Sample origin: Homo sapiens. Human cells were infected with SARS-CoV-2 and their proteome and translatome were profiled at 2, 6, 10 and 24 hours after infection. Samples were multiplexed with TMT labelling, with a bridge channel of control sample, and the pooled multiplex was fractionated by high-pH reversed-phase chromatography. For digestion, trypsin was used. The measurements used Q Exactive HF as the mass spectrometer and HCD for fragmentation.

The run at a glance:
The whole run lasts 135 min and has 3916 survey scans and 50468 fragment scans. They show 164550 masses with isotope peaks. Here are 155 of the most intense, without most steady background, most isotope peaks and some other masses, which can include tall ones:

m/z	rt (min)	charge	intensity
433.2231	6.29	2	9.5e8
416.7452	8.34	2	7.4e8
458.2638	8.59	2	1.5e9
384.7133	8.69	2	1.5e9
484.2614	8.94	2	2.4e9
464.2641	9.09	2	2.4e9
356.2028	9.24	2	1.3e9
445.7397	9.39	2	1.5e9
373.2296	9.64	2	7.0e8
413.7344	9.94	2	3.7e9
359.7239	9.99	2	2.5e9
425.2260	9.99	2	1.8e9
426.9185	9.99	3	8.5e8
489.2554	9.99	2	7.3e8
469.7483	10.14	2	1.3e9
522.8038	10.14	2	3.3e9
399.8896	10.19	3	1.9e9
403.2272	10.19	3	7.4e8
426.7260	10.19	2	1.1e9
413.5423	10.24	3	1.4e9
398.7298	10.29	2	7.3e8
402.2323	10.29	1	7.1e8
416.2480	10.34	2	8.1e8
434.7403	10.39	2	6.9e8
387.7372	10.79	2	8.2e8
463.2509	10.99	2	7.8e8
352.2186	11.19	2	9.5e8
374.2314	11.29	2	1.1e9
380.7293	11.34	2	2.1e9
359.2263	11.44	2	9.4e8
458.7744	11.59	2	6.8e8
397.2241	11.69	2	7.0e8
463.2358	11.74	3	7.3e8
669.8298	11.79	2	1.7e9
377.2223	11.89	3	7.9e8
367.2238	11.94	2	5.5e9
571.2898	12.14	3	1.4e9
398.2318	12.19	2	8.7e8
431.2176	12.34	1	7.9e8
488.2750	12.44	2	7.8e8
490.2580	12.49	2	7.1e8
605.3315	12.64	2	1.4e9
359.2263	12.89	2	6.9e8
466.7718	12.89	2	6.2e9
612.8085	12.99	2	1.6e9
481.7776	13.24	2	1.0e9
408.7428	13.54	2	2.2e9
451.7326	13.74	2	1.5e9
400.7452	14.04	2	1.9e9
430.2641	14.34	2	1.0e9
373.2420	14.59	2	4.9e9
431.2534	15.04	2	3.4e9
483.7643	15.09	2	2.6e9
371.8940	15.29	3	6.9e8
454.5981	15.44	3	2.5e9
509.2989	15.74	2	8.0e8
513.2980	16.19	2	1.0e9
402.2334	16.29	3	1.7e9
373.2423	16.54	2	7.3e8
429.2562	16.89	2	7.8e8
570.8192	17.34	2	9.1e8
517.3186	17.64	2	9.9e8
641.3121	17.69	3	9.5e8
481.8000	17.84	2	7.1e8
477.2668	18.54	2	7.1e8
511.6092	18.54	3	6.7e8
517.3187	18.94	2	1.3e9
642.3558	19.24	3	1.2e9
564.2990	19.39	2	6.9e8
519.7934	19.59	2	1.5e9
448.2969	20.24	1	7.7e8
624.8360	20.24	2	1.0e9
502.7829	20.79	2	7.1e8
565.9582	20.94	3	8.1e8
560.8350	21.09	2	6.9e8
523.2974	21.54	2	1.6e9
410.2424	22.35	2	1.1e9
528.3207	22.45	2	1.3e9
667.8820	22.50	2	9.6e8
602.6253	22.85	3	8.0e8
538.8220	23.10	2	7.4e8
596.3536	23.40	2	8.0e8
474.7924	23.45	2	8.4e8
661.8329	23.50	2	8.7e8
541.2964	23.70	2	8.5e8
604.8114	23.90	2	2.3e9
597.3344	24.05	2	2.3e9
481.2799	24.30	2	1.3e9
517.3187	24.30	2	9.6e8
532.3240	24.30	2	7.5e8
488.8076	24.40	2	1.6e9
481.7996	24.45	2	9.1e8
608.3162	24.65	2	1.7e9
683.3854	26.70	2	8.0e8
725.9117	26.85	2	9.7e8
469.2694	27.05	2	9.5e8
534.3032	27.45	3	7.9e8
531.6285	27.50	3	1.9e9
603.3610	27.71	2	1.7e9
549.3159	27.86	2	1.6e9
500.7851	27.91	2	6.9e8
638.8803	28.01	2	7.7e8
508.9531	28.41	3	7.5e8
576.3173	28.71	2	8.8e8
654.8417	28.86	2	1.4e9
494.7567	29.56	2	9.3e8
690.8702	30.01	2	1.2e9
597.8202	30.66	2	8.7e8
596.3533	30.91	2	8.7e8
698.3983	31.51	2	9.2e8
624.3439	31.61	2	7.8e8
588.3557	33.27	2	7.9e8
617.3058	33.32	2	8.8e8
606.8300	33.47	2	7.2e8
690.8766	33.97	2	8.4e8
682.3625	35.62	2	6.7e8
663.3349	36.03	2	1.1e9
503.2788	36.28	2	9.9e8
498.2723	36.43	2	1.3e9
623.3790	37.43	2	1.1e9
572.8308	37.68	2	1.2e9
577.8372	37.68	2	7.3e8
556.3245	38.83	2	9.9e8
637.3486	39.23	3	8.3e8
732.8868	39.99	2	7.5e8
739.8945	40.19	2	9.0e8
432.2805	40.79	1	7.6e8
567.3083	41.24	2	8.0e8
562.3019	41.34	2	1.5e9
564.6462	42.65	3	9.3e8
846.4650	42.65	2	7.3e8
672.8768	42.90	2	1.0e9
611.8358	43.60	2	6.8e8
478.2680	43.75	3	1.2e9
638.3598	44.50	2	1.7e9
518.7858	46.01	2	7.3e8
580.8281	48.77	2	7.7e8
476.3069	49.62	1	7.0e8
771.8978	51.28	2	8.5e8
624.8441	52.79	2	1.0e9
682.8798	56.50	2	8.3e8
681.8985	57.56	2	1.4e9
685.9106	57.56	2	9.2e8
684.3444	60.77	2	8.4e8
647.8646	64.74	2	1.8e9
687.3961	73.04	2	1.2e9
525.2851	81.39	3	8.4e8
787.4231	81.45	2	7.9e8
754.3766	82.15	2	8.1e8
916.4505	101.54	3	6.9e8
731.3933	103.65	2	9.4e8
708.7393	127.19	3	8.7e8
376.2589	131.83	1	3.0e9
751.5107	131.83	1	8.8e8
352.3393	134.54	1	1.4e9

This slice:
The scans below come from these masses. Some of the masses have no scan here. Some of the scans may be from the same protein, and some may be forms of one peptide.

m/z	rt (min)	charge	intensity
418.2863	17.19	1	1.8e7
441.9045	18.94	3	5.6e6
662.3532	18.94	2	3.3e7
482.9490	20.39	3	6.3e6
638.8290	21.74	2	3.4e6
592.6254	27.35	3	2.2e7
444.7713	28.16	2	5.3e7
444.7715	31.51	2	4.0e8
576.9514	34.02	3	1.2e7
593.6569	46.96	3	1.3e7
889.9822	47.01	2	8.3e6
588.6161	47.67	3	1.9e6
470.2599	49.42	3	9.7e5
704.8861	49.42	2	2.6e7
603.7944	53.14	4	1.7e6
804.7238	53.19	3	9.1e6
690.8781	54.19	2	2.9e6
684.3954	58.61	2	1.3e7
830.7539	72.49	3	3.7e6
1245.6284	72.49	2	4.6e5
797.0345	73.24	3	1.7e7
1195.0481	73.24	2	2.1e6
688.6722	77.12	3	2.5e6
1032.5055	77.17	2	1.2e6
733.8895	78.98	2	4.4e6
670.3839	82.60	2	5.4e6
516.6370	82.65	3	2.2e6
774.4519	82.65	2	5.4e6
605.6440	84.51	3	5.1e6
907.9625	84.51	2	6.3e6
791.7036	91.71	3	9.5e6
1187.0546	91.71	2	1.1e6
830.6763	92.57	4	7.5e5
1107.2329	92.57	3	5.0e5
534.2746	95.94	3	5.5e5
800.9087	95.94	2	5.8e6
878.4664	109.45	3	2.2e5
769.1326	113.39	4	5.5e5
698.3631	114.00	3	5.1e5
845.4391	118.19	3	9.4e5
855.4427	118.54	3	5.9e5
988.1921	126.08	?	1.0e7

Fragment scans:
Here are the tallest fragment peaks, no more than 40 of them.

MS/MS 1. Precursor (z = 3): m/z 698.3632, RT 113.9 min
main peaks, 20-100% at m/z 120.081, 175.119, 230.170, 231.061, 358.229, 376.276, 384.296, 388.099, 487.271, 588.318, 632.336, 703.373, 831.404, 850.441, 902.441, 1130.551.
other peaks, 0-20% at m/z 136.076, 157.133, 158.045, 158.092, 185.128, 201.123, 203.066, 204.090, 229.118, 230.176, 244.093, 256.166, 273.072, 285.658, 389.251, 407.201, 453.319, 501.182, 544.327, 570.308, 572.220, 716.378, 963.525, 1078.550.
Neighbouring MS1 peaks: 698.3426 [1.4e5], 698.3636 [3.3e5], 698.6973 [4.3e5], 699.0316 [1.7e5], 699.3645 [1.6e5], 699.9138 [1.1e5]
Peptide call: [TMT6plex]-QETQDALDIFANETLR
Match confidence: confident
Next best: none
Protein: Phospholipid-transporting ATPase IC (ATP8B1, O43520)
Ions assigned:
120.081: imm(F)
157.133: int. AL-CO
158.092: y1-NH3+
175.119: y1+
185.128: int. AL
201.123: int. LD-CO
229.118: int. LD
230.170: intact tag
244.093: int. QD
358.229: b1+
389.251: y3+
487.271: b2+
570.308: b3-H2O+
588.318: b3+
632.336: y5+
703.373: y6+
716.378: b4+
831.404: b5+
850.441: y7+
902.441: b6+
963.525: y8+
1078.550: y9+
1130.551: b8+

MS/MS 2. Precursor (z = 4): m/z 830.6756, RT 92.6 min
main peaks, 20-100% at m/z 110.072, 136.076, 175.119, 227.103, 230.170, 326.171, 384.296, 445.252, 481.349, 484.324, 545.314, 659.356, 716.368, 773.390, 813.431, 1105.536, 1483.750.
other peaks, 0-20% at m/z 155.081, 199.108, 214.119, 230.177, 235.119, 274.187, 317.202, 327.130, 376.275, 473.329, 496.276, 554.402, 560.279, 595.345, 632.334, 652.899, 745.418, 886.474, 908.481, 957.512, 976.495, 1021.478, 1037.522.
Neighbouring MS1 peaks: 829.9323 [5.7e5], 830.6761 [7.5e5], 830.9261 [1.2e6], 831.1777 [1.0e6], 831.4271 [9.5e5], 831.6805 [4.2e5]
Peptide call: [TMT6plex]-SIDNPGYEPEVVAVHPGGDTVAIGGVDGNVR
Match confidence: probable
Next best: none
Protein: WD repeat-containing protein 1 (WDR1, O75083)
Ions assigned:
110.072: imm(H)
136.076: imm(Y)
155.081: int. PG
175.119: y1+
199.108: int. EP-CO
214.119: int. NV
227.103: int. EP
230.170: intact tag
235.119: int. HP
274.187: y2+
317.202: b1+
326.171: int. PEV
327.130: int. DNP
445.252: y4+
496.276: int. PEVVA
545.314: b3+
560.279: y5+
595.345: int. PEVVAV
659.356: b4+
716.368: y7+
773.390: y8+
813.431: b6+
886.474: y9+
957.512: y10+
976.495: b7+
1105.536: b8+
1483.750: y16+

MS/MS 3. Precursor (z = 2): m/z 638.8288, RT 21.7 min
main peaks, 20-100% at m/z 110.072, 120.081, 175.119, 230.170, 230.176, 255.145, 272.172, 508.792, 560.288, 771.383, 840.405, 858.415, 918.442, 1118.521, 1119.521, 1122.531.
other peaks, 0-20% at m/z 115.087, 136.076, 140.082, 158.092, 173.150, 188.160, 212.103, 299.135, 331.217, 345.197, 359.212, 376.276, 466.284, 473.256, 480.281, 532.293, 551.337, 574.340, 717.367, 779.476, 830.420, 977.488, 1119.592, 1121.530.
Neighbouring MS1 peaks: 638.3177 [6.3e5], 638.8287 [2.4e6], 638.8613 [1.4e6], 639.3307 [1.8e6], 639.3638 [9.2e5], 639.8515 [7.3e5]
Peptide call: [TMT6plex]-ENSPNSFPR
Match confidence: confident
Next best: none
Protein: RAB11-binding protein RELCH (RELCH, Q9P260)
Ions assigned:
120.081: imm(F)
158.092: y1-NH3+
175.119: y1+
212.103: int. PN
230.170: intact tag
255.145: y2-NH3+
272.172: y2+
299.135: int. NSP
331.217: a1+
359.212: b1+
473.256: b2+
532.293: a3+
560.288: b3+
717.367: y6+
771.383: b5+
830.420: a6+
840.405: b6-H2O+
858.415: b6+
918.442: y8+

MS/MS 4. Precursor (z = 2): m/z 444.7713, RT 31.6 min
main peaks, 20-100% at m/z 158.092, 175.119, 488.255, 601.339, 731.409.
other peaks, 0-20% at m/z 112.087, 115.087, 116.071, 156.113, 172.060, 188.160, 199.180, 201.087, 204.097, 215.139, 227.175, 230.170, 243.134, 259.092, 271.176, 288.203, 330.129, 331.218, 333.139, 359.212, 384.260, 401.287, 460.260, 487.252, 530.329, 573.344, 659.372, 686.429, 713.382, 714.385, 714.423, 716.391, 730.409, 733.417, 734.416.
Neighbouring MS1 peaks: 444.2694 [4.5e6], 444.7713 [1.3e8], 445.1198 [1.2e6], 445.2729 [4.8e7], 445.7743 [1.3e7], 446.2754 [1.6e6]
Peptide call: [Acetyl]-GIFQLLR
Match confidence: possible
Next best: none
Protein: Protein FAM27E3 (FAM27E3, Q08E93), if the peptide is right
Ions assigned:
112.087: imm(R-NH3)
158.092: y1-NH3+
175.119: y1+
199.180: int. LL-CO
227.175: int. LL
271.176: y2-NH3+
288.203: y2+
384.260: y3-NH3+
401.287: y3+
460.260: a4+
488.255: b4+
573.344: a5+
601.339: b5+
686.429: a6+
714.423: b6+

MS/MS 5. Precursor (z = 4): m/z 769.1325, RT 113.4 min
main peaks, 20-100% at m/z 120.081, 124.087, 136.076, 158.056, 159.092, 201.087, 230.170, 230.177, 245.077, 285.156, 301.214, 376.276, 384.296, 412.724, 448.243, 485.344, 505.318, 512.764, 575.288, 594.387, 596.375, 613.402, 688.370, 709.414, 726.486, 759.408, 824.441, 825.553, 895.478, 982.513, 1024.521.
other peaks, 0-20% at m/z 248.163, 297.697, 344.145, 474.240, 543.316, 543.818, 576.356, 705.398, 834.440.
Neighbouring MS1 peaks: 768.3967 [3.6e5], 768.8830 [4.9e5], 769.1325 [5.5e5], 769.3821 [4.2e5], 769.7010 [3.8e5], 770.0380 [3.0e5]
Peptide call: [TMT6plex]-EDTLATFDGFIEC[Carbamidomethyl]EEPNNRLDK[TMT6plex] picked at isotope +2
Match confidence: probable
Next best: none
Protein: Phospholipid-transporting ATPase IC (ATP8B1, O43520)
Ions assigned:
120.081: imm(F)
230.170: intact tag
376.276: y1+
474.240: b2+
543.316: y7++
543.818: y7++ 13C
575.288: b3+
688.370: b4+
759.408: b5+

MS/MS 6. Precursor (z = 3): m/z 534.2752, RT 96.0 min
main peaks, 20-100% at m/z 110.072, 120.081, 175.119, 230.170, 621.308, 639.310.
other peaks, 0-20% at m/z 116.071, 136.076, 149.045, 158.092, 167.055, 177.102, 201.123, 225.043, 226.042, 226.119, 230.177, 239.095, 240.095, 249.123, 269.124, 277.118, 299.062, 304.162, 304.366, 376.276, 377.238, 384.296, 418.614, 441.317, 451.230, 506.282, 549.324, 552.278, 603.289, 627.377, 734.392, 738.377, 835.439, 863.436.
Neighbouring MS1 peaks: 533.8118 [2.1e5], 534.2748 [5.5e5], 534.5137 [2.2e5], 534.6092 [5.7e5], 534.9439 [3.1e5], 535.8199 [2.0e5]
Peptide call: [TMT6plex]-FEDLEVSTFER
Match confidence: confident
Next best: none
Protein: 3-ketodihydrosphingosine reductase (KDSR, Q06136)
Ions assigned:
120.081: imm(F)
158.092: y1-NH3+
175.119: y1+
226.119: y3++
230.170: intact tag
249.123: int. TF
277.118: int. FE
304.162: y2+
377.238: b1+
451.230: y3+
506.282: b2+
552.278: y4+
621.308: b3+
639.310: y5+
734.392: b4+
738.377: y6+
835.439: a5+
863.436: b5+

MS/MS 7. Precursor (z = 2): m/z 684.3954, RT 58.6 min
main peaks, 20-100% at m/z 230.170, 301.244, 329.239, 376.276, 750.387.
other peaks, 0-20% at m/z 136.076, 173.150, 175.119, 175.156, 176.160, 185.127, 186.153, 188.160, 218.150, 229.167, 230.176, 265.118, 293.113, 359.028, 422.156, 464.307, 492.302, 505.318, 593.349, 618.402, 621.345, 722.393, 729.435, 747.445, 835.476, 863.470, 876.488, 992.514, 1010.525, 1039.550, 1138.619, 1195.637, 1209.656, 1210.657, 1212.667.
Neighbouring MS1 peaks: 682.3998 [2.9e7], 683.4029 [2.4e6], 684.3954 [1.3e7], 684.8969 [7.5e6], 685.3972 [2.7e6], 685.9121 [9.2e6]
Peptide call: [TMT6plex]-VYEEIEK[TMT6plex]
Match confidence: confident
Next best: none
Protein: Phospholipid-transporting ATPase IC (ATP8B1, O43520)
Ions assigned:
136.076: imm(Y)
230.170: intact tag
265.118: int. YE-CO
293.113: int. YE
301.244: a1+
329.239: b1+
376.276: y1+
422.156: int. YEE
464.307: a2+
492.302: b2+
505.318: y2+
593.349: a3+
618.402: y3+
621.345: b3+
722.393: a4+
729.435: y4-H2O+
747.445: y4+
750.387: b4+
835.476: a5+
863.470: b5+
876.488: y5+
992.514: b6+
1039.550: y6+

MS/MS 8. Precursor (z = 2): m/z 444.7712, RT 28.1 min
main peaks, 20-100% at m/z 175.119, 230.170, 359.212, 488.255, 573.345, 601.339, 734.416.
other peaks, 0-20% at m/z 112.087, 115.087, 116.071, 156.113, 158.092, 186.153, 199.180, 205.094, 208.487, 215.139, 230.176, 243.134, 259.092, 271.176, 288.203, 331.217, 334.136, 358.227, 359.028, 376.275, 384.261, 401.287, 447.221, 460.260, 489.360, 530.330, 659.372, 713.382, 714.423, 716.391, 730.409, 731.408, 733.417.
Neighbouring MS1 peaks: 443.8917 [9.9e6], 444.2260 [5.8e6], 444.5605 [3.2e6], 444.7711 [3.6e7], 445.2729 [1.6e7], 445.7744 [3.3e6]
Peptide call: [Acetyl]-GIFQLLR
Match confidence: possible
Next best: none
Protein: Protein FAM27E3 (FAM27E3, Q08E93), if the peptide is right
Ions assigned:
112.087: imm(R-NH3)
158.092: y1-NH3+
175.119: y1+
271.176: y2-NH3+
288.203: y2+
384.261: y3-NH3+
401.287: y3+
460.260: a4+
488.255: b4+
573.345: a5+
601.339: b5+
714.423: b6+

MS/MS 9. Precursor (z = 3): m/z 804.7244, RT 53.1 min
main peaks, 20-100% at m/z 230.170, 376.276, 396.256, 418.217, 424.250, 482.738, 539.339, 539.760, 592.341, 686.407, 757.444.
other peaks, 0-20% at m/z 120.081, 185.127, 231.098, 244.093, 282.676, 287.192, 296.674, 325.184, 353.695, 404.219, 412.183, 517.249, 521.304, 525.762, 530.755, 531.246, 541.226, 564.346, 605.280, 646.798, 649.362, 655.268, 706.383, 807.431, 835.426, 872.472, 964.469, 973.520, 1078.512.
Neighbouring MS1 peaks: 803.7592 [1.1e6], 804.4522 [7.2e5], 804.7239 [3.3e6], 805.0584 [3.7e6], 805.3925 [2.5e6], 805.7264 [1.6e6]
Peptide call: [TMT6plex]-GHPAGGEENMTETDAFYK[TMT6plex]
Match confidence: confident
Next best: none
Protein: Caspase-6 (CASP6, P55212)
Ions assigned:
120.081: imm(F)
230.170: intact tag
231.098: int. TE
244.093: int. EN
287.192: b1+
296.674: b4++
325.184: b5++
353.695: b6++
376.276: y1+
396.256: a2+
412.183: int. PAGGE
418.217: b7++
424.250: b2+
482.738: b8++
521.304: b3+
530.755: b9-H2O++
531.246: b9-NH3++
539.339: y2+
539.760: b9++
541.226: int. PAGGEE
564.346: a4+
592.341: b4+
605.280: b10++
646.798: b11-H2O++
649.362: b5+
686.407: y3+
706.383: b6+
757.444: y4+
807.431: a7+
835.426: b7+
872.472: y5+
964.469: b8+
973.520: y6+
1078.512: b9+

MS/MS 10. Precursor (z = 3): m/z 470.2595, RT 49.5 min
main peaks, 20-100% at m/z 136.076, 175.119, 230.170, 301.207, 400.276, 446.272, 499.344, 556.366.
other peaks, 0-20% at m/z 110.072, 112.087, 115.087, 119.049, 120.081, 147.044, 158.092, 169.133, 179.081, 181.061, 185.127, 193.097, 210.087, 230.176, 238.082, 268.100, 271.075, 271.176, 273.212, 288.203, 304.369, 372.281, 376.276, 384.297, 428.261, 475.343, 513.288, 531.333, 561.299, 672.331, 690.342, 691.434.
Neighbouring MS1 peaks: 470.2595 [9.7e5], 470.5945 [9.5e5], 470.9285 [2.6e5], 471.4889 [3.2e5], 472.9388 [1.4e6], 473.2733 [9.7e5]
Peptide call: [TMT6plex]-AVVGYEDGTIR
Match confidence: confident
Next best: none
Protein: Angio-associated migratory cell protein (AAMP, Q13685)
Ions assigned:
112.087: imm(R-NH3)
136.076: imm(Y)
158.092: y1-NH3+
175.119: y1+
230.170: intact tag
271.176: y2-NH3+
273.212: a1+
288.203: y2+
301.207: b1+
372.281: a2+
400.276: b2+
428.261: y4-H2O+
446.272: y4+
499.344: b3+
556.366: b4+
561.299: y5+
672.331: y6-H2O+
690.342: y6+

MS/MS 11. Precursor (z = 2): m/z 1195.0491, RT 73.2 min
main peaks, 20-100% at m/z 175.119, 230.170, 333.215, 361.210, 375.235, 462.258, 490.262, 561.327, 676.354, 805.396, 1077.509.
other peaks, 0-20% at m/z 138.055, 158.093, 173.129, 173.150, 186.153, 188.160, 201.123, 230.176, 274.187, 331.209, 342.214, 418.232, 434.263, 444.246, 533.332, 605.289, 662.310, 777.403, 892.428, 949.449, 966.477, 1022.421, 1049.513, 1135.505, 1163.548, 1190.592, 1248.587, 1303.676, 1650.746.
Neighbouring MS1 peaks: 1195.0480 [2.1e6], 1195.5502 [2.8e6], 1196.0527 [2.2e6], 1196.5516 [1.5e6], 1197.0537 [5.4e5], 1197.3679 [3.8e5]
Peptide call: [TMT6plex]-MTVDESGQLISC[Carbamidomethyl]SM[Oxidation]DDTVR
Match confidence: confident
Next best: none
Protein: WD repeat-containing protein 1 (WDR1, O75083)
Ions assigned:
158.093: y1-NH3+
173.129: int. TV-CO
175.119: y1+
201.123: int. TV
230.170: intact tag
274.187: y2+
333.215: a1+
361.210: b1+
375.235: y3+
434.263: a2+
444.246: b2-H2O+
462.258: b2+
490.262: y4+
533.332: a3+
561.327: b3+
605.289: y5+
676.354: b4+
777.403: a5+
805.396: b5+
892.428: b6+
949.449: b7+
1022.421: y9-CH4SO+
1049.513: a8+
1077.509: b8+
1135.505: y10-CH4SO+
1190.592: b9+
1248.587: y11-CH4SO+
1303.676: b10+

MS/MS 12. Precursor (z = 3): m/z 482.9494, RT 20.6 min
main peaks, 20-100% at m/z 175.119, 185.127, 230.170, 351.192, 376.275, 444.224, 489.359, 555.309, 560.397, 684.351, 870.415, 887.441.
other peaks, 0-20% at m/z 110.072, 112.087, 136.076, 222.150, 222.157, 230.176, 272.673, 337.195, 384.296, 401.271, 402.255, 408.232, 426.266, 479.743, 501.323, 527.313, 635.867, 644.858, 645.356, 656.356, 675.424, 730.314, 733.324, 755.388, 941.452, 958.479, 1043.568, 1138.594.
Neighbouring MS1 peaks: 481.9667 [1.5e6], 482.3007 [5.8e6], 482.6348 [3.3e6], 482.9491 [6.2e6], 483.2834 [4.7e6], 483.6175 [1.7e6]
Peptide call: [TMT6plex]-GREEADALK[TMT6plex]
Match confidence: confident
Next best: none
Protein: Protein FAM83G (FAM83G, A6ND36)
Ions assigned:
112.087: imm(R-NH3)
185.127: int. AL
222.150: b2++
230.170: intact tag
351.192: b4++
376.275: y1+
426.266: b2-NH3+
444.224: b6++
479.743: b7++
489.359: y2+
555.309: b3-NH3+
560.397: y3+
675.424: y4+
684.351: b4-NH3+
755.388: b5-NH3+
870.415: b6-NH3+
887.441: b6+
941.452: b7-NH3+
958.479: b7+

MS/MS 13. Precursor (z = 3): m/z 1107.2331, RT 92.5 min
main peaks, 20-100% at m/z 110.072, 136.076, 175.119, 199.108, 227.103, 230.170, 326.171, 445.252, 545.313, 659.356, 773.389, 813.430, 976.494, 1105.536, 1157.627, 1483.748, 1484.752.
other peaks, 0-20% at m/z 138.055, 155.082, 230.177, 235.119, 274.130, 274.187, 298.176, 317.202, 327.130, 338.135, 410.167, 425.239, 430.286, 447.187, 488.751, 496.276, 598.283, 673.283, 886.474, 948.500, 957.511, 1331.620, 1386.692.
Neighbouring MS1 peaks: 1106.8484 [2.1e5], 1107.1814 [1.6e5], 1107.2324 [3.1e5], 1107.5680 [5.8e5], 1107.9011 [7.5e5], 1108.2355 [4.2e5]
Same neutral mass as scan 2, in a different charge state and at about the same time. Recurring here: scan 2's b8+, y1+, y2+, y4+, y8+, y9+, y10+ and y16+.
Peptide call: [TMT6plex]-SIDNPGYEPEVVAVHPGGDTVAIGGVDGNVR
Match confidence: probable
Next best: [TMT6plex]-SIDNPGYEPEVVAVHPGGDTVAIGVGDGNVR, unlikely
The order of two neighbouring residues is in doubt.
Protein: WD repeat-containing protein 1 (WDR1, O75083)
Ions assigned (best match):
110.072: imm(H)
136.076: imm(Y)
155.082: int. PG
175.119: y1+
199.108: int. EP-CO
227.103: int. EP
230.170: intact tag
235.119: int. HP
274.187: y2+
317.202: b1+
326.171: int. PEV
327.130: int. DNP
425.239: int. PEVV
430.286: b2+
445.252: y4+
447.187: int. PGYE
496.276: int. PEVVA
545.313: b3+
659.356: b4+
673.283: int. PGYEPE
773.389: y8+
813.430: b6+
886.474: y9+
948.500: a7+
957.511: y10+
976.494: b7+
1105.536: b8+
1157.627: y12+
1331.620: b10+
1386.692: y15+
1483.748: y16+
1484.752: y16+ 13C

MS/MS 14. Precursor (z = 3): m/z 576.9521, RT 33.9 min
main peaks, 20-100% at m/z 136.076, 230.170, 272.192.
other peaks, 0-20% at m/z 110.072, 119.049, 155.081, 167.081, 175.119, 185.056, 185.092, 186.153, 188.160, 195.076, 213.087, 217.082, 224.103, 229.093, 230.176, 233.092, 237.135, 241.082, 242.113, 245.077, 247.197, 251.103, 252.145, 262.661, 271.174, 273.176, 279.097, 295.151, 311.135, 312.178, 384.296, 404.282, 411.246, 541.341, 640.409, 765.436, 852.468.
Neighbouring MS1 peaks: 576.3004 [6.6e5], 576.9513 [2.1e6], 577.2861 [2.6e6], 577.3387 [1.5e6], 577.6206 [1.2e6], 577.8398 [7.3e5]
Peptide call: unknown

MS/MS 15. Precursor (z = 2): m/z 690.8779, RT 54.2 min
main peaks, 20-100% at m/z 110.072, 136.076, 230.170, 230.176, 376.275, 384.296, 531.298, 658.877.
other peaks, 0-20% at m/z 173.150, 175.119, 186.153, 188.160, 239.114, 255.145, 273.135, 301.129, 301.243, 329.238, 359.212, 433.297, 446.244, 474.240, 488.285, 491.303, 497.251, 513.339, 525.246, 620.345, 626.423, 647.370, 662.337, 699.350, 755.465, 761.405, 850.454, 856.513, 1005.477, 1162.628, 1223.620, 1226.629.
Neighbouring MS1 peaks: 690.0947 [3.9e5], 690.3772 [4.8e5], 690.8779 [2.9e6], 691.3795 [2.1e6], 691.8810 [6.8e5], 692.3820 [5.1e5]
Peptide call: [TMT6plex]-VSDMVEDK[TMT6plex]
Match confidence: confident
Next best: none
Protein: Neurobeachin-like protein 1 (NBEAL1, Q6ZS30)
Ions assigned:
230.170: intact tag
301.243: a1+
329.238: b1+
376.275: y1+
474.240: y6-H2O++
491.303: y2+
531.298: b3+
620.345: y3+
662.337: b4+
761.405: b5+
850.454: y5+
1005.477: b7+

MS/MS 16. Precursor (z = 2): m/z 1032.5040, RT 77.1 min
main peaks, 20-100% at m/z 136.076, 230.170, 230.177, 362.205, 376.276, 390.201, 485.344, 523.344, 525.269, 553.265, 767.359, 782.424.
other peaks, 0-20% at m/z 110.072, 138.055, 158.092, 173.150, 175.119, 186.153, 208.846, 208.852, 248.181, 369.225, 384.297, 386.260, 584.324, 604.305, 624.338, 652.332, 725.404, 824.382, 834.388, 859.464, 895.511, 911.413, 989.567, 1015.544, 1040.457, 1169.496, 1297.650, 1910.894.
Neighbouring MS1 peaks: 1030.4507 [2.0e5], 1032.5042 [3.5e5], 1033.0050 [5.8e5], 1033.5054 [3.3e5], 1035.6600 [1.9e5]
Peptide call: [TMT6plex]-C[Carbamidomethyl]YVDGSEEIGSDFK[TMT6plex]
Match confidence: confident
Next best: none
Protein: Coxsackievirus and adenovirus receptor (CXADR, P78310)
Ions assigned:
136.076: imm(Y)
230.170: intact tag
362.205: a1+
376.276: y1+
390.201: b1+
523.344: y2+
525.269: a2+
553.265: b2+
624.338: a3+
652.332: b3+
725.404: y4+
767.359: b4+
782.424: y5+
824.382: b5+
895.511: y6+
911.413: b6+
1040.457: b7+
1169.496: b8+
1297.650: y10+

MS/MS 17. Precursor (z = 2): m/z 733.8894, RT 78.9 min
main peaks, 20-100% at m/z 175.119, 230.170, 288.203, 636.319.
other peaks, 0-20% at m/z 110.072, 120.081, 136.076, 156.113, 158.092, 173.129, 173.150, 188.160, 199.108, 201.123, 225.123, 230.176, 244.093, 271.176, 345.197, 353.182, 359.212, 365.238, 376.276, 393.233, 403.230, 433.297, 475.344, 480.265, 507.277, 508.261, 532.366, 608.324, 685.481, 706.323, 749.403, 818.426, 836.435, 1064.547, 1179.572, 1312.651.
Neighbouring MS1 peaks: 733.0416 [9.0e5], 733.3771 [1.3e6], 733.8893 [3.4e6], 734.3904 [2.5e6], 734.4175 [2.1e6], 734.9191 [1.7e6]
Peptide call: [TMT6plex]-YNELSLDDIR
Match confidence: confident
Next best: none
Protein: Neurobeachin-like protein 1 (NBEAL1, Q6ZS30)
Ions assigned:
136.076: imm(Y)
158.092: y1-NH3+
173.129: int. LS-CO
175.119: y1+
201.123: int. LS
230.170: intact tag
244.093: int. NE
271.176: y2-NH3+
288.203: y2+
365.238: a1+
393.233: b1+
403.230: y3+
507.277: b2+
608.324: a3+
636.319: b3+
749.403: b4+
818.426: b5-H2O+
836.435: b5+
1064.547: b7+
1179.572: b8+

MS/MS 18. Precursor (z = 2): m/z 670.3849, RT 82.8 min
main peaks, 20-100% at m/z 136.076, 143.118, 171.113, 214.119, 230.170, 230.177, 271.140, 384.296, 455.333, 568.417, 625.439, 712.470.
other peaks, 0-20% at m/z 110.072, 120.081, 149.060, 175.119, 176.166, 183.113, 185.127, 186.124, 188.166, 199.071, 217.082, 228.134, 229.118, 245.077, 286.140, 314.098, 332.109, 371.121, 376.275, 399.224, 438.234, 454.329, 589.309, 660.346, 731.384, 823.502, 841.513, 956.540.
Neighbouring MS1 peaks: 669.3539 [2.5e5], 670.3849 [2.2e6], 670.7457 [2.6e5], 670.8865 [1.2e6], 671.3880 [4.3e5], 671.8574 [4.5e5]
Peptide call: no peptide assigned

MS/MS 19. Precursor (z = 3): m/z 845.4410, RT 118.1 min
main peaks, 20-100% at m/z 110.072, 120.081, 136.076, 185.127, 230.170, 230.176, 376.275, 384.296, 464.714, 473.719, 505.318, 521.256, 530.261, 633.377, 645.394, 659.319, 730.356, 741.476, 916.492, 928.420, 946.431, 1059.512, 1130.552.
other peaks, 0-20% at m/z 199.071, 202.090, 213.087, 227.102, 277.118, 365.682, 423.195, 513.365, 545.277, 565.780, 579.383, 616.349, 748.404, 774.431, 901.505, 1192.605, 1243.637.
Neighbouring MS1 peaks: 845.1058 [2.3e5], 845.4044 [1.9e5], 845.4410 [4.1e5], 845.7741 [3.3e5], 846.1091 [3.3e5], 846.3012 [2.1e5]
Peptide call: [TMT6plex]-AEDNADTLALVFEAPN[Deamidated]QEK[TMT6plex]
Match confidence: confident
Next best: none
Protein: Proliferating cell nuclear antigen (PCNA, P12004)
Ions assigned:
120.081: imm(F)
185.127: int. LA
213.087: int. PN[Deamidated]
230.170: intact tag
277.118: int. FE
376.275: y1+
505.318: y2+
545.277: b3+
616.349: y3-NH3+
633.377: y3+
659.319: b4+
730.356: b5+
748.404: y4+
916.492: y6+
928.420: b7-H2O+
946.431: b7+
1059.512: b8+
1130.552: b9+
1192.605: y8+
1243.637: b10+

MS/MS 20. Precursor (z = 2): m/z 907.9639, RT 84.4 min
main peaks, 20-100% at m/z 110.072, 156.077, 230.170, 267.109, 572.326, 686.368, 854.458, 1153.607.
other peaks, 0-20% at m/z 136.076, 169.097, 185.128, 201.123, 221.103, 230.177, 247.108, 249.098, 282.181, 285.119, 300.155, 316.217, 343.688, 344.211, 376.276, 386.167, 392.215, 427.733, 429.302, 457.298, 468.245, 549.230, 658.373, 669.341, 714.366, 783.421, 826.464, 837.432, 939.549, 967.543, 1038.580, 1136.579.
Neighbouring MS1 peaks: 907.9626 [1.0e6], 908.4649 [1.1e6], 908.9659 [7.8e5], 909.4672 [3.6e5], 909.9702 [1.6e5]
Peptide call: [TMT6plex]-NIDNPALADIYTEH
Match confidence: confident
Next best: none
Protein: WD repeat-containing protein 1 (WDR1, O75083)
Ions assigned:
110.072: imm(H)
136.076: imm(Y)
156.077: y1+
169.097: int. PA
185.128: int. AL
230.170: intact tag
267.109: y2-H2O+
282.181: int. PAL
285.119: y2+
300.155: int. LAD
316.217: a1+
344.211: b1+
386.167: y3+
429.302: a2+
457.298: b2+
468.245: int. PALAD
549.230: y4+
572.326: b3+
658.373: a4+
669.341: b4-NH3+
686.368: b4+
783.421: b5+
826.464: a6+
837.432: b6-NH3+
854.458: b6+
939.549: a7+
967.543: b7+
1038.580: b8+
1136.579: b9-NH3+
1153.607: b9+

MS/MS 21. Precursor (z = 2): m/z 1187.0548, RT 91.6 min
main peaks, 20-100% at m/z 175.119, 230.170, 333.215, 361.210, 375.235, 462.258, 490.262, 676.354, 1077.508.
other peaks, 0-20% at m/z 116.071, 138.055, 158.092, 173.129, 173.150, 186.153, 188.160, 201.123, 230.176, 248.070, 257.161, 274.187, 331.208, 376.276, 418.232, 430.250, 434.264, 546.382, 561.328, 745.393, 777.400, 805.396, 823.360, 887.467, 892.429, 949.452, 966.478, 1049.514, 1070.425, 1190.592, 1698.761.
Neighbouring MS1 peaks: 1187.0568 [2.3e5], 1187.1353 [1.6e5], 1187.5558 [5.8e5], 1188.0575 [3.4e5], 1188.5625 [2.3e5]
Against scan 11, the neutral mass is about 15.99 Da lighter. The peaks in common include scan 11's b6+, b7+, b8+, b9+, y1+, y2+, y3+ and y4+.
Peptide call: [TMT6plex]-MTVDESGQLISC[Carbamidomethyl]SMDDTVR
Match confidence: confident
Next best: none
Protein: WD repeat-containing protein 1 (WDR1, O75083)
Ions assigned:
158.092: y1-NH3+
173.129: int. TV-CO
175.119: y1+
201.123: int. TV
230.170: intact tag
248.070: int. SC[Carbamidomethyl]
257.161: y2-NH3+
274.187: y2+
333.215: a1+
361.210: b1+
375.235: y3+
434.264: a2+
462.258: b2+
490.262: y4+
561.328: b3+
676.354: b4+
777.400: a5+
805.396: b5+
823.360: y7+
892.429: b6+
949.452: b7+
1049.514: a8+
1070.425: y9+
1077.508: b8+
1190.592: b9+

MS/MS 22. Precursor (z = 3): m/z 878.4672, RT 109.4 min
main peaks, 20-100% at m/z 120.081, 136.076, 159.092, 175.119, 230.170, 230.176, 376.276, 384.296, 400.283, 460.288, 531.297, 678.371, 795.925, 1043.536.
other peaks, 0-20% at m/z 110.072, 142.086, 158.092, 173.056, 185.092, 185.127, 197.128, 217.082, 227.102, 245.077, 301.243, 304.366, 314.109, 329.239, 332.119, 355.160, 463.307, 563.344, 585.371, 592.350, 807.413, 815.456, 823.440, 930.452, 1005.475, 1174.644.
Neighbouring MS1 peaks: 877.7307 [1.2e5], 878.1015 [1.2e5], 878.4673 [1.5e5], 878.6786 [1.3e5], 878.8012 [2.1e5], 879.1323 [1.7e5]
Against scan 15, this peptide measures about 1252.64 Da heavier. Shared peaks include that scan's b1+, b3+ and b7+.
Peptide call: [TMT6plex]-VSDMVEDK[TMT6plex]LDLPEEDITAR
Match confidence: probable
Next best: none
Protein: Neurobeachin-like protein 1 (NBEAL1, Q6ZS30)
Ions assigned:
158.092: y1-NH3+
175.119: y1+
230.170: intact tag
301.243: a1+
329.239: b1+
460.288: y4+
531.297: b3+
795.925: b10++
930.452: y8+
1005.475: b7+
1043.536: y9+

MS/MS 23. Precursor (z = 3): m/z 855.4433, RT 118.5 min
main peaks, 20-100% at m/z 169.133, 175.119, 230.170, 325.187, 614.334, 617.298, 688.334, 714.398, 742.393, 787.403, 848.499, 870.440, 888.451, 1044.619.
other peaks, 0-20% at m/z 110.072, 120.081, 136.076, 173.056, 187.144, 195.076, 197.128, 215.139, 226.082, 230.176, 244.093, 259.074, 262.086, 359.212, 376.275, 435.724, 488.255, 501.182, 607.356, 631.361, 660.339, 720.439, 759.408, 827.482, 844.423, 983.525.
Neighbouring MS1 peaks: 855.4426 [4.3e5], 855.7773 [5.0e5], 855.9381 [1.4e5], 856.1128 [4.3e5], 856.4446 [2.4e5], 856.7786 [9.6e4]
Peptide call: [TMT6plex]-EEEAVTIEM[Oxidation]NEPVQLTFALR
Match confidence: confident
Next best: none
Protein: Proliferating cell nuclear antigen (PCNA, P12004)
Ions assigned:
120.081: imm(F)
169.133: int. PV-CO
175.119: y1+
187.144: int. TI-CO
197.128: int. PV
215.139: int. TI
226.082: int. NE-H2O
230.170: intact tag
244.093: int. NE
262.086: int. M[Oxidation]N
325.187: int. PVQ
359.212: b1+
488.255: b2+
607.356: y5+
617.298: b3+
660.339: a4+
688.334: b4+
720.439: y6+
759.408: a5+
787.403: b5+
848.499: y7+
870.440: b6-H2O+
888.451: b6+
983.525: b7-H2O+
1044.619: y9+

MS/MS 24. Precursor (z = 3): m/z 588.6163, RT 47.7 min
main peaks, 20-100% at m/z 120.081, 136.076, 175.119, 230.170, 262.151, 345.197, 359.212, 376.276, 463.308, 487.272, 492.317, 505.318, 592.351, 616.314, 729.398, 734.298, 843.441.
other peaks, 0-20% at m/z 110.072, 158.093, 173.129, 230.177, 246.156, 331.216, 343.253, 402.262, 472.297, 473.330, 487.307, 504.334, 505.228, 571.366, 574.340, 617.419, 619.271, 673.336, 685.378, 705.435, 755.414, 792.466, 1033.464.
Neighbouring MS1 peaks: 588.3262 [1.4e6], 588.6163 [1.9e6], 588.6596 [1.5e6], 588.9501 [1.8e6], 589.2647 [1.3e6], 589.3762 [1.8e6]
Peptide call: [TMT6plex]-N[Deamidated]C[Carbamidomethyl]NDFQYESK[TMT6plex]
Match confidence: confident
Next best: none
Protein: 14-3-3 protein eta (YWHAH, Q04917)
Ions assigned:
120.081: imm(F)
136.076: imm(Y)
230.170: intact tag
345.197: b1+
376.276: y1+
463.308: y2+
505.228: b2+
574.340: y3-H2O+
592.351: y3+
619.271: b3+
734.298: b4+
755.414: y4+

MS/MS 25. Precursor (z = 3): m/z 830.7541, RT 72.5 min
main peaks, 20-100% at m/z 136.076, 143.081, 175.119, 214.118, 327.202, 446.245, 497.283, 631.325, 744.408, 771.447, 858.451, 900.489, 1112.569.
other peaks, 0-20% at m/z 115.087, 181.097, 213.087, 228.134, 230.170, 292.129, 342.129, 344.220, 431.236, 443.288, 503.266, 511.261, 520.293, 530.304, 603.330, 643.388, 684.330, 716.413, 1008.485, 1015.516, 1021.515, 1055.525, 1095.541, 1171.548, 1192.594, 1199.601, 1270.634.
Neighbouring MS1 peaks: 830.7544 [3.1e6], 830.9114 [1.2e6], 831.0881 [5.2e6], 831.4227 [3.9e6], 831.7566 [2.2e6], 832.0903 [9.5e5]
Peptide call: [TMT6plex]-TDGQLNYQAASPDEGALVNAAR
Match confidence: confident
Next best: none
Protein: Phospholipid-transporting ATPase IC (ATP8B1, O43520)
Ions assigned:
115.087: int. AA-CO
136.076: imm(Y)
143.081: int. AA
175.119: y1+
213.087: int. PD
214.118: int. VN
228.134: int. LN
230.170: intact tag
292.129: int. YQ
327.202: int. LVN
342.129: int. PDE
431.236: y4+
446.245: b2+
503.266: b3+
530.304: y5+
603.330: a4+
631.325: b4+
643.388: y6+
716.413: a5+
744.408: b5+
771.447: y8+
858.451: b6+
900.489: y9+
1015.516: y10+
1021.515: b7+
1095.541: y11-NH3+
1112.569: y11+
1199.601: y12+
1270.634: y13+

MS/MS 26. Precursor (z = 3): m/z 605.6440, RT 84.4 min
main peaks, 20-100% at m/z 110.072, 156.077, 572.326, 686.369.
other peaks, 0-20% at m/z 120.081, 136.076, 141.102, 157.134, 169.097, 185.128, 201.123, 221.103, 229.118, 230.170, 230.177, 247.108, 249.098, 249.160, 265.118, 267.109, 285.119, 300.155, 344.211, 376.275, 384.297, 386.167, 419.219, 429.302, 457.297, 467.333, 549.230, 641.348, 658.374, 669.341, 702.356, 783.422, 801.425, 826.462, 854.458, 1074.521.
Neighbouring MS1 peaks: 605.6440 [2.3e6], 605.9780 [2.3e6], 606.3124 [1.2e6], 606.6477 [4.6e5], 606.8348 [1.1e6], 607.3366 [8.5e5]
The same neutral mass as scan 20, in a different charge state and at about the same time. Recurring here: scan 20's b3+, b4+, b5+, b6+, y1+, y2+, y3+ and y4+.
Peptide call: [TMT6plex]-NIDNPALADIYTEH
Match confidence: confident
Next best: none
Protein: WD repeat-containing protein 1 (WDR1, O75083)
Ions assigned:
110.072: imm(H)
136.076: imm(Y)
141.102: int. PA-CO
156.077: y1+
157.134: int. AL-CO
169.097: int. PA
185.128: int. AL
201.123: int. ID-CO
229.118: int. ID
230.170: intact tag
247.108: int. YT-H2O
265.118: int. YT
267.109: y2-H2O+
285.119: y2+
300.155: int. LAD
344.211: b1+
386.167: y3+
429.302: a2+
457.297: b2+
549.230: y4+
572.326: b3+
658.374: a4+
669.341: b4-NH3+
686.369: b4+
783.422: b5+
826.462: a6+
854.458: b6+

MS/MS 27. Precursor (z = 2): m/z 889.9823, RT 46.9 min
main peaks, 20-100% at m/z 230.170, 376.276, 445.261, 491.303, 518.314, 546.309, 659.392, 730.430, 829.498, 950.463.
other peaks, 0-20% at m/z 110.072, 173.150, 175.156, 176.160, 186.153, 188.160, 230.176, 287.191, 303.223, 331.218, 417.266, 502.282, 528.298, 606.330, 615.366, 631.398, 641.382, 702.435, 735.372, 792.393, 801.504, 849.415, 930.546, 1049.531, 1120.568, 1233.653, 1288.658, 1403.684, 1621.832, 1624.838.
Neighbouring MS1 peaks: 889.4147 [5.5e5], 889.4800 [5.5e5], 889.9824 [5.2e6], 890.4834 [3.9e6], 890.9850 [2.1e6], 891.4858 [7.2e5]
Peptide call: [TMT6plex]-TNTLAVTGGEDDK[TMT6plex]
Match confidence: confident
Next best: none
Protein: Angio-associated migratory cell protein (AAMP, Q13685)
Ions assigned:
230.170: intact tag
303.223: a1+
331.218: b1+
376.276: y1+
417.266: a2+
445.261: b2+
491.303: y2+
518.314: a3+
528.298: b3-H2O+
546.309: b3+
606.330: y3+
631.398: a4+
641.382: b4-H2O+
659.392: b4+
702.435: a5+
730.430: b5+
735.372: y4+
792.393: y5+
801.504: a6+
829.498: b6+
849.415: y6+
930.546: b7+
950.463: y7+
1049.531: y8+
1120.568: y9+
1233.653: y10+
1288.658: b11+
1403.684: b12+

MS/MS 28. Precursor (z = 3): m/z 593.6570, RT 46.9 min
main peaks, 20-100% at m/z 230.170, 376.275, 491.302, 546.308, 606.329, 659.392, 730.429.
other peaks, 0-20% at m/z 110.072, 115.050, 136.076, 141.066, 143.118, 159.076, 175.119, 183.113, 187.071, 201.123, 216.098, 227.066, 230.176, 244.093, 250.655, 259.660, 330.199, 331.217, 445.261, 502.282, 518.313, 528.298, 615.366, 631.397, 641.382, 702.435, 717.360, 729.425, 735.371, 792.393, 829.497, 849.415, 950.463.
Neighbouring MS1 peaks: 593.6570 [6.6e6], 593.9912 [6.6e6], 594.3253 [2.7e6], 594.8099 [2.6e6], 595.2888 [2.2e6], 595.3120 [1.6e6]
Same neutral mass as scan 27, at another charge and at about the same time. Shared peaks include scan 27's b6+, y1+, y2+, y3+, y4+, y5+, y6+ and y7+.
Peptide call: [TMT6plex]-TNTLAVTGGEDDK[TMT6plex]
Match confidence: confident
Next best: none
Protein: Angio-associated migratory cell protein (AAMP, Q13685)
Ions assigned:
115.050: int. GG
141.066: int. TG-H2O
159.076: int. TG
183.113: int. VT-H2O
187.071: int. GE
201.123: int. VT
216.098: int. NT
230.170: intact tag
244.093: int. GGE
331.217: b1+
376.275: y1+
445.261: b2+
491.302: y2+
518.313: a3+
528.298: b3-H2O+
546.308: b3+
606.329: y3+
631.397: a4+
641.382: b4-H2O+
659.392: b4+
702.435: a5+
717.360: y4-H2O+
730.429: b5+
735.371: y4+
792.393: y5+
829.497: b6+
849.415: y6+
950.463: y7+

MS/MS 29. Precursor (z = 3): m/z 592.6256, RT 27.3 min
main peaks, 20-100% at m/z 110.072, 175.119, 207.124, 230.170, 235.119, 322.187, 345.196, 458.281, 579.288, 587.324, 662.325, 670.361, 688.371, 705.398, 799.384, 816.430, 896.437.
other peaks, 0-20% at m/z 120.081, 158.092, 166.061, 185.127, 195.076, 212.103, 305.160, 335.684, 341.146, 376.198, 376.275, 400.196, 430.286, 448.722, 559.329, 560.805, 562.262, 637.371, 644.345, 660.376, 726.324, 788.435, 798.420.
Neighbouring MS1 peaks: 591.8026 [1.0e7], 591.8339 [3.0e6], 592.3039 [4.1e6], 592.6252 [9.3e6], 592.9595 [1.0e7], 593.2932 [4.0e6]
Peptide call: [TMT6plex]-DLETQPHM[Oxidation]QEFR
Match confidence: confident
Next best: none
Protein: Prolyl 3-hydroxylase 1 (P3H1, Q32P28)
Ions assigned:
110.072: imm(H)
120.081: imm(F)
158.092: y1-NH3+
175.119: y1+
207.124: int. PH-CO
230.170: intact tag
235.119: int. PH
305.160: y2-NH3+
322.187: y2+
345.196: b1+
430.286: a2+
458.281: b2+
559.329: a3+
562.262: y4-NH3+
579.288: y4+
587.324: b3+
660.376: a4+
662.325: y5-CH4SO+
670.361: b4-H2O+
688.371: b4+
726.324: y5+
788.435: a5+
798.420: b5-H2O+
799.384: y6-CH4SO+
816.430: b5+
896.437: y7-CH4SO+

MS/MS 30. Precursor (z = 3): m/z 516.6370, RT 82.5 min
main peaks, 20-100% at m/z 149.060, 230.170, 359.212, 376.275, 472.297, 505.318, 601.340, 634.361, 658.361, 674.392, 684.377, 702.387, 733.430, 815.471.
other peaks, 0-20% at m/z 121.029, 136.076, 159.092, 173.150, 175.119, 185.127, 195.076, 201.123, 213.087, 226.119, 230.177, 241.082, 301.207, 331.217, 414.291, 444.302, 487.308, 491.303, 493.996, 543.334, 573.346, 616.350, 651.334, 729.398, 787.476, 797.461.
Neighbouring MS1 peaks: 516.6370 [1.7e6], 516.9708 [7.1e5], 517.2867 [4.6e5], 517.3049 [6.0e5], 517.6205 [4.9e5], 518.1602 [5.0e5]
Peptide call: [TMT6plex]-EIETLVEEK[TMT6plex]
Match confidence: confident
Next best: none
Protein: Prolyl 3-hydroxylase 1 (P3H1, Q32P28)
Ions assigned:
230.170: intact tag
331.217: a1+
359.212: b1+
376.275: y1+
444.302: a2+
472.297: b2+
487.308: y2-H2O+
505.318: y2+
573.346: a3+
601.340: b3+
616.350: y3-H2O+
634.361: y3+
674.392: a4+
684.377: b4-H2O+
702.387: b4+
733.430: y4+
787.476: a5+
797.461: b5-H2O+
815.471: b5+

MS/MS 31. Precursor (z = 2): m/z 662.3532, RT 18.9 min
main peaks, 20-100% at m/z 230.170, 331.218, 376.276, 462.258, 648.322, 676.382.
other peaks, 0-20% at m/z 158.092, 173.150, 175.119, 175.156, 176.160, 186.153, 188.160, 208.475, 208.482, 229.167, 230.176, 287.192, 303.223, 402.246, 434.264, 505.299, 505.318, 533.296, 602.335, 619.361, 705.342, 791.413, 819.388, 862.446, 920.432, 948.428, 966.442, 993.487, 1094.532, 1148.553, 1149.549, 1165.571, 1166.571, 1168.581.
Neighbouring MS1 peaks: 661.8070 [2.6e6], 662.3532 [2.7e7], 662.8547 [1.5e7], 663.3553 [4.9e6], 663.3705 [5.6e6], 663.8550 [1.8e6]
Peptide call: [TMT6plex]-TMADGNEK[TMT6plex]
Match confidence: confident
Next best: none
Protein: 14-3-3 protein eta (YWHAH, Q04917)
Ions assigned:
230.170: intact tag
303.223: a1+
331.218: b1+
376.276: y1+
434.264: a2+
462.258: b2+
505.299: a3+
505.318: y2+
533.296: b3+
602.335: y3-NH3+
619.361: y3+
648.322: b4+
676.382: y4+
705.342: b5+
791.413: y5+
819.388: b6+
862.446: y6+
920.432: a7+
948.428: b7+
993.487: y7+

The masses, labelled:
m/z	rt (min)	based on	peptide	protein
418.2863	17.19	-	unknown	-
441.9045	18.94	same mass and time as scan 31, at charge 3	[TMT6plex]-TMADGNEK[TMT6plex]	YWHAH
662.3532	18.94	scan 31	[TMT6plex]-TMADGNEK[TMT6plex]	YWHAH
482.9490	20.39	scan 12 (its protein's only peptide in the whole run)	[TMT6plex]-GREEADALK[TMT6plex]	FAM83G (rests on one peptide)
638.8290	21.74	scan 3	[TMT6plex]-ENSPNSFPR	RELCH
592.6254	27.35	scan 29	[TMT6plex]-DLETQPHM[Oxidation]QEFR	P3H1
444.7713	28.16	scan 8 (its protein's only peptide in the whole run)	[Acetyl]-GIFQLLR (uncertain)	FAM27E3, if the peptide is right (rests on one peptide)
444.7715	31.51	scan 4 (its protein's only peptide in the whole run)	[Acetyl]-GIFQLLR (only a guess)	FAM27E3, if the peptide is right (rests on one peptide)
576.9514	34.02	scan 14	unknown	-
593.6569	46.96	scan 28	[TMT6plex]-TNTLAVTGGEDDK[TMT6plex]	AAMP
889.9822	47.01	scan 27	[TMT6plex]-TNTLAVTGGEDDK[TMT6plex]	AAMP
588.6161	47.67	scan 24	[TMT6plex]-N[Deamidated]C[Carbamidomethyl]NDFQYESK[TMT6plex]	YWHAH
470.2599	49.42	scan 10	[TMT6plex]-AVVGYEDGTIR	AAMP
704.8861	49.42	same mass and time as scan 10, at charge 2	[TMT6plex]-AVVGYEDGTIR	AAMP
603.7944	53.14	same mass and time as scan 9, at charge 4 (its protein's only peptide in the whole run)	[TMT6plex]-GHPAGGEENMTETDAFYK[TMT6plex]	CASP6 (rests on one peptide)
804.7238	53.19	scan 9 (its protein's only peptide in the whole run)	[TMT6plex]-GHPAGGEENMTETDAFYK[TMT6plex]	CASP6 (rests on one peptide)
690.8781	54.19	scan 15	[TMT6plex]-VSDMVEDK[TMT6plex]	NBEAL1
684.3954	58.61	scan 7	[TMT6plex]-VYEEIEK[TMT6plex]	ATP8B1
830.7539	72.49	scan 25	[TMT6plex]-TDGQLNYQAASPDEGALVNAAR	ATP8B1
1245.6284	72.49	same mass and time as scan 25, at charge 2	[TMT6plex]-TDGQLNYQAASPDEGALVNAAR	ATP8B1
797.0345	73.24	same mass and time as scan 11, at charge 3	[TMT6plex]-MTVDESGQLISC[Carbamidomethyl]SM[Oxidation]DDTVR	WDR1
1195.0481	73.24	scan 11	[TMT6plex]-MTVDESGQLISC[Carbamidomethyl]SM[Oxidation]DDTVR	WDR1
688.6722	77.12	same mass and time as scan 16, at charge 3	[TMT6plex]-C[Carbamidomethyl]YVDGSEEIGSDFK[TMT6plex]	CXADR
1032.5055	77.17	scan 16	[TMT6plex]-C[Carbamidomethyl]YVDGSEEIGSDFK[TMT6plex]	CXADR
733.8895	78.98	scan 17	[TMT6plex]-YNELSLDDIR	NBEAL1
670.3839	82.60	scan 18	unknown	-
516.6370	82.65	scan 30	[TMT6plex]-EIETLVEEK[TMT6plex]	P3H1
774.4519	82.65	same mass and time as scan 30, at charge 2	[TMT6plex]-EIETLVEEK[TMT6plex]	P3H1
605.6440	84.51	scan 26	[TMT6plex]-NIDNPALADIYTEH	WDR1
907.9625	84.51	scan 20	[TMT6plex]-NIDNPALADIYTEH	WDR1
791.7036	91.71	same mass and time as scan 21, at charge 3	[TMT6plex]-MTVDESGQLISC[Carbamidomethyl]SMDDTVR	WDR1
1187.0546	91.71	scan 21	[TMT6plex]-MTVDESGQLISC[Carbamidomethyl]SMDDTVR	WDR1
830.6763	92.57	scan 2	[TMT6plex]-SIDNPGYEPEVVAVHPGGDTVAIGGVDGNVR	WDR1
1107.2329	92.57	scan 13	[TMT6plex]-SIDNPGYEPEVVAVHPGGDTVAIGGVDGNVR	WDR1
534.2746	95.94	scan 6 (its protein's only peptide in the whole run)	[TMT6plex]-FEDLEVSTFER	KDSR (rests on one peptide)
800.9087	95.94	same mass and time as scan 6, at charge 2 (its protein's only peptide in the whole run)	[TMT6plex]-FEDLEVSTFER	KDSR (rests on one peptide)
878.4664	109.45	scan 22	[TMT6plex]-VSDMVEDK[TMT6plex]LDLPEEDITAR	NBEAL1
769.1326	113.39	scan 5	[TMT6plex]-EDTLATFDGFIEC[Carbamidomethyl]EEPNNRLDK[TMT6plex] picked at isotope +2	ATP8B1
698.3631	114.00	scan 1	[TMT6plex]-QETQDALDIFANETLR	ATP8B1
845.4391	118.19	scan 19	[TMT6plex]-AEDNADTLALVFEAPN[Deamidated]QEK[TMT6plex]	PCNA
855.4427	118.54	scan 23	[TMT6plex]-EEEAVTIEM[Oxidation]NEPVQLTFALR	PCNA
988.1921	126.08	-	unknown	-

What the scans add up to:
- Scans 1, 5, 7 and 25: 4 peptides of Phospholipid-transporting ATPase IC (ATP8B1, O43520). These scans cover residues 253-274, 542-563, 637-652 and 690-696 of its 1251 residues.
- Scans 2, 11, 13, 20, 21 and 26: 3 peptides of WD repeat-containing protein 1 (WDR1, O75083). These scans cover residues 44-57, 371-389 and 440-470 of its 606 residues.
- Scans 10, 27 and 28: 2 peptides of Angio-associated migratory cell protein (AAMP, Q13685). These scans cover residues 103-115 and 230-240 of its 434 residues.
- Scans 15, 17 and 22: 3 peptides of Neurobeachin-like protein 1 (NBEAL1, Q6ZS30). These scans cover residues 1059-1068 and 1855-1873 of its 2694 residues.
- Scans 19 and 23: 2 peptides of Proliferating cell nuclear antigen (PCNA, P12004). These scans cover residues 92-110 and 191-210 of its 261 residues.
- Scans 24 and 31: 2 peptides of 14-3-3 protein eta (YWHAH, Q04917). These scans cover residues 70-77 and 111-120 of its 246 residues.
- Scans 29 and 30: 2 peptides of Prolyl 3-hydroxylase 1 (P3H1, Q32P28). These scans cover residues 199-210 and 427-435 of its 736 residues.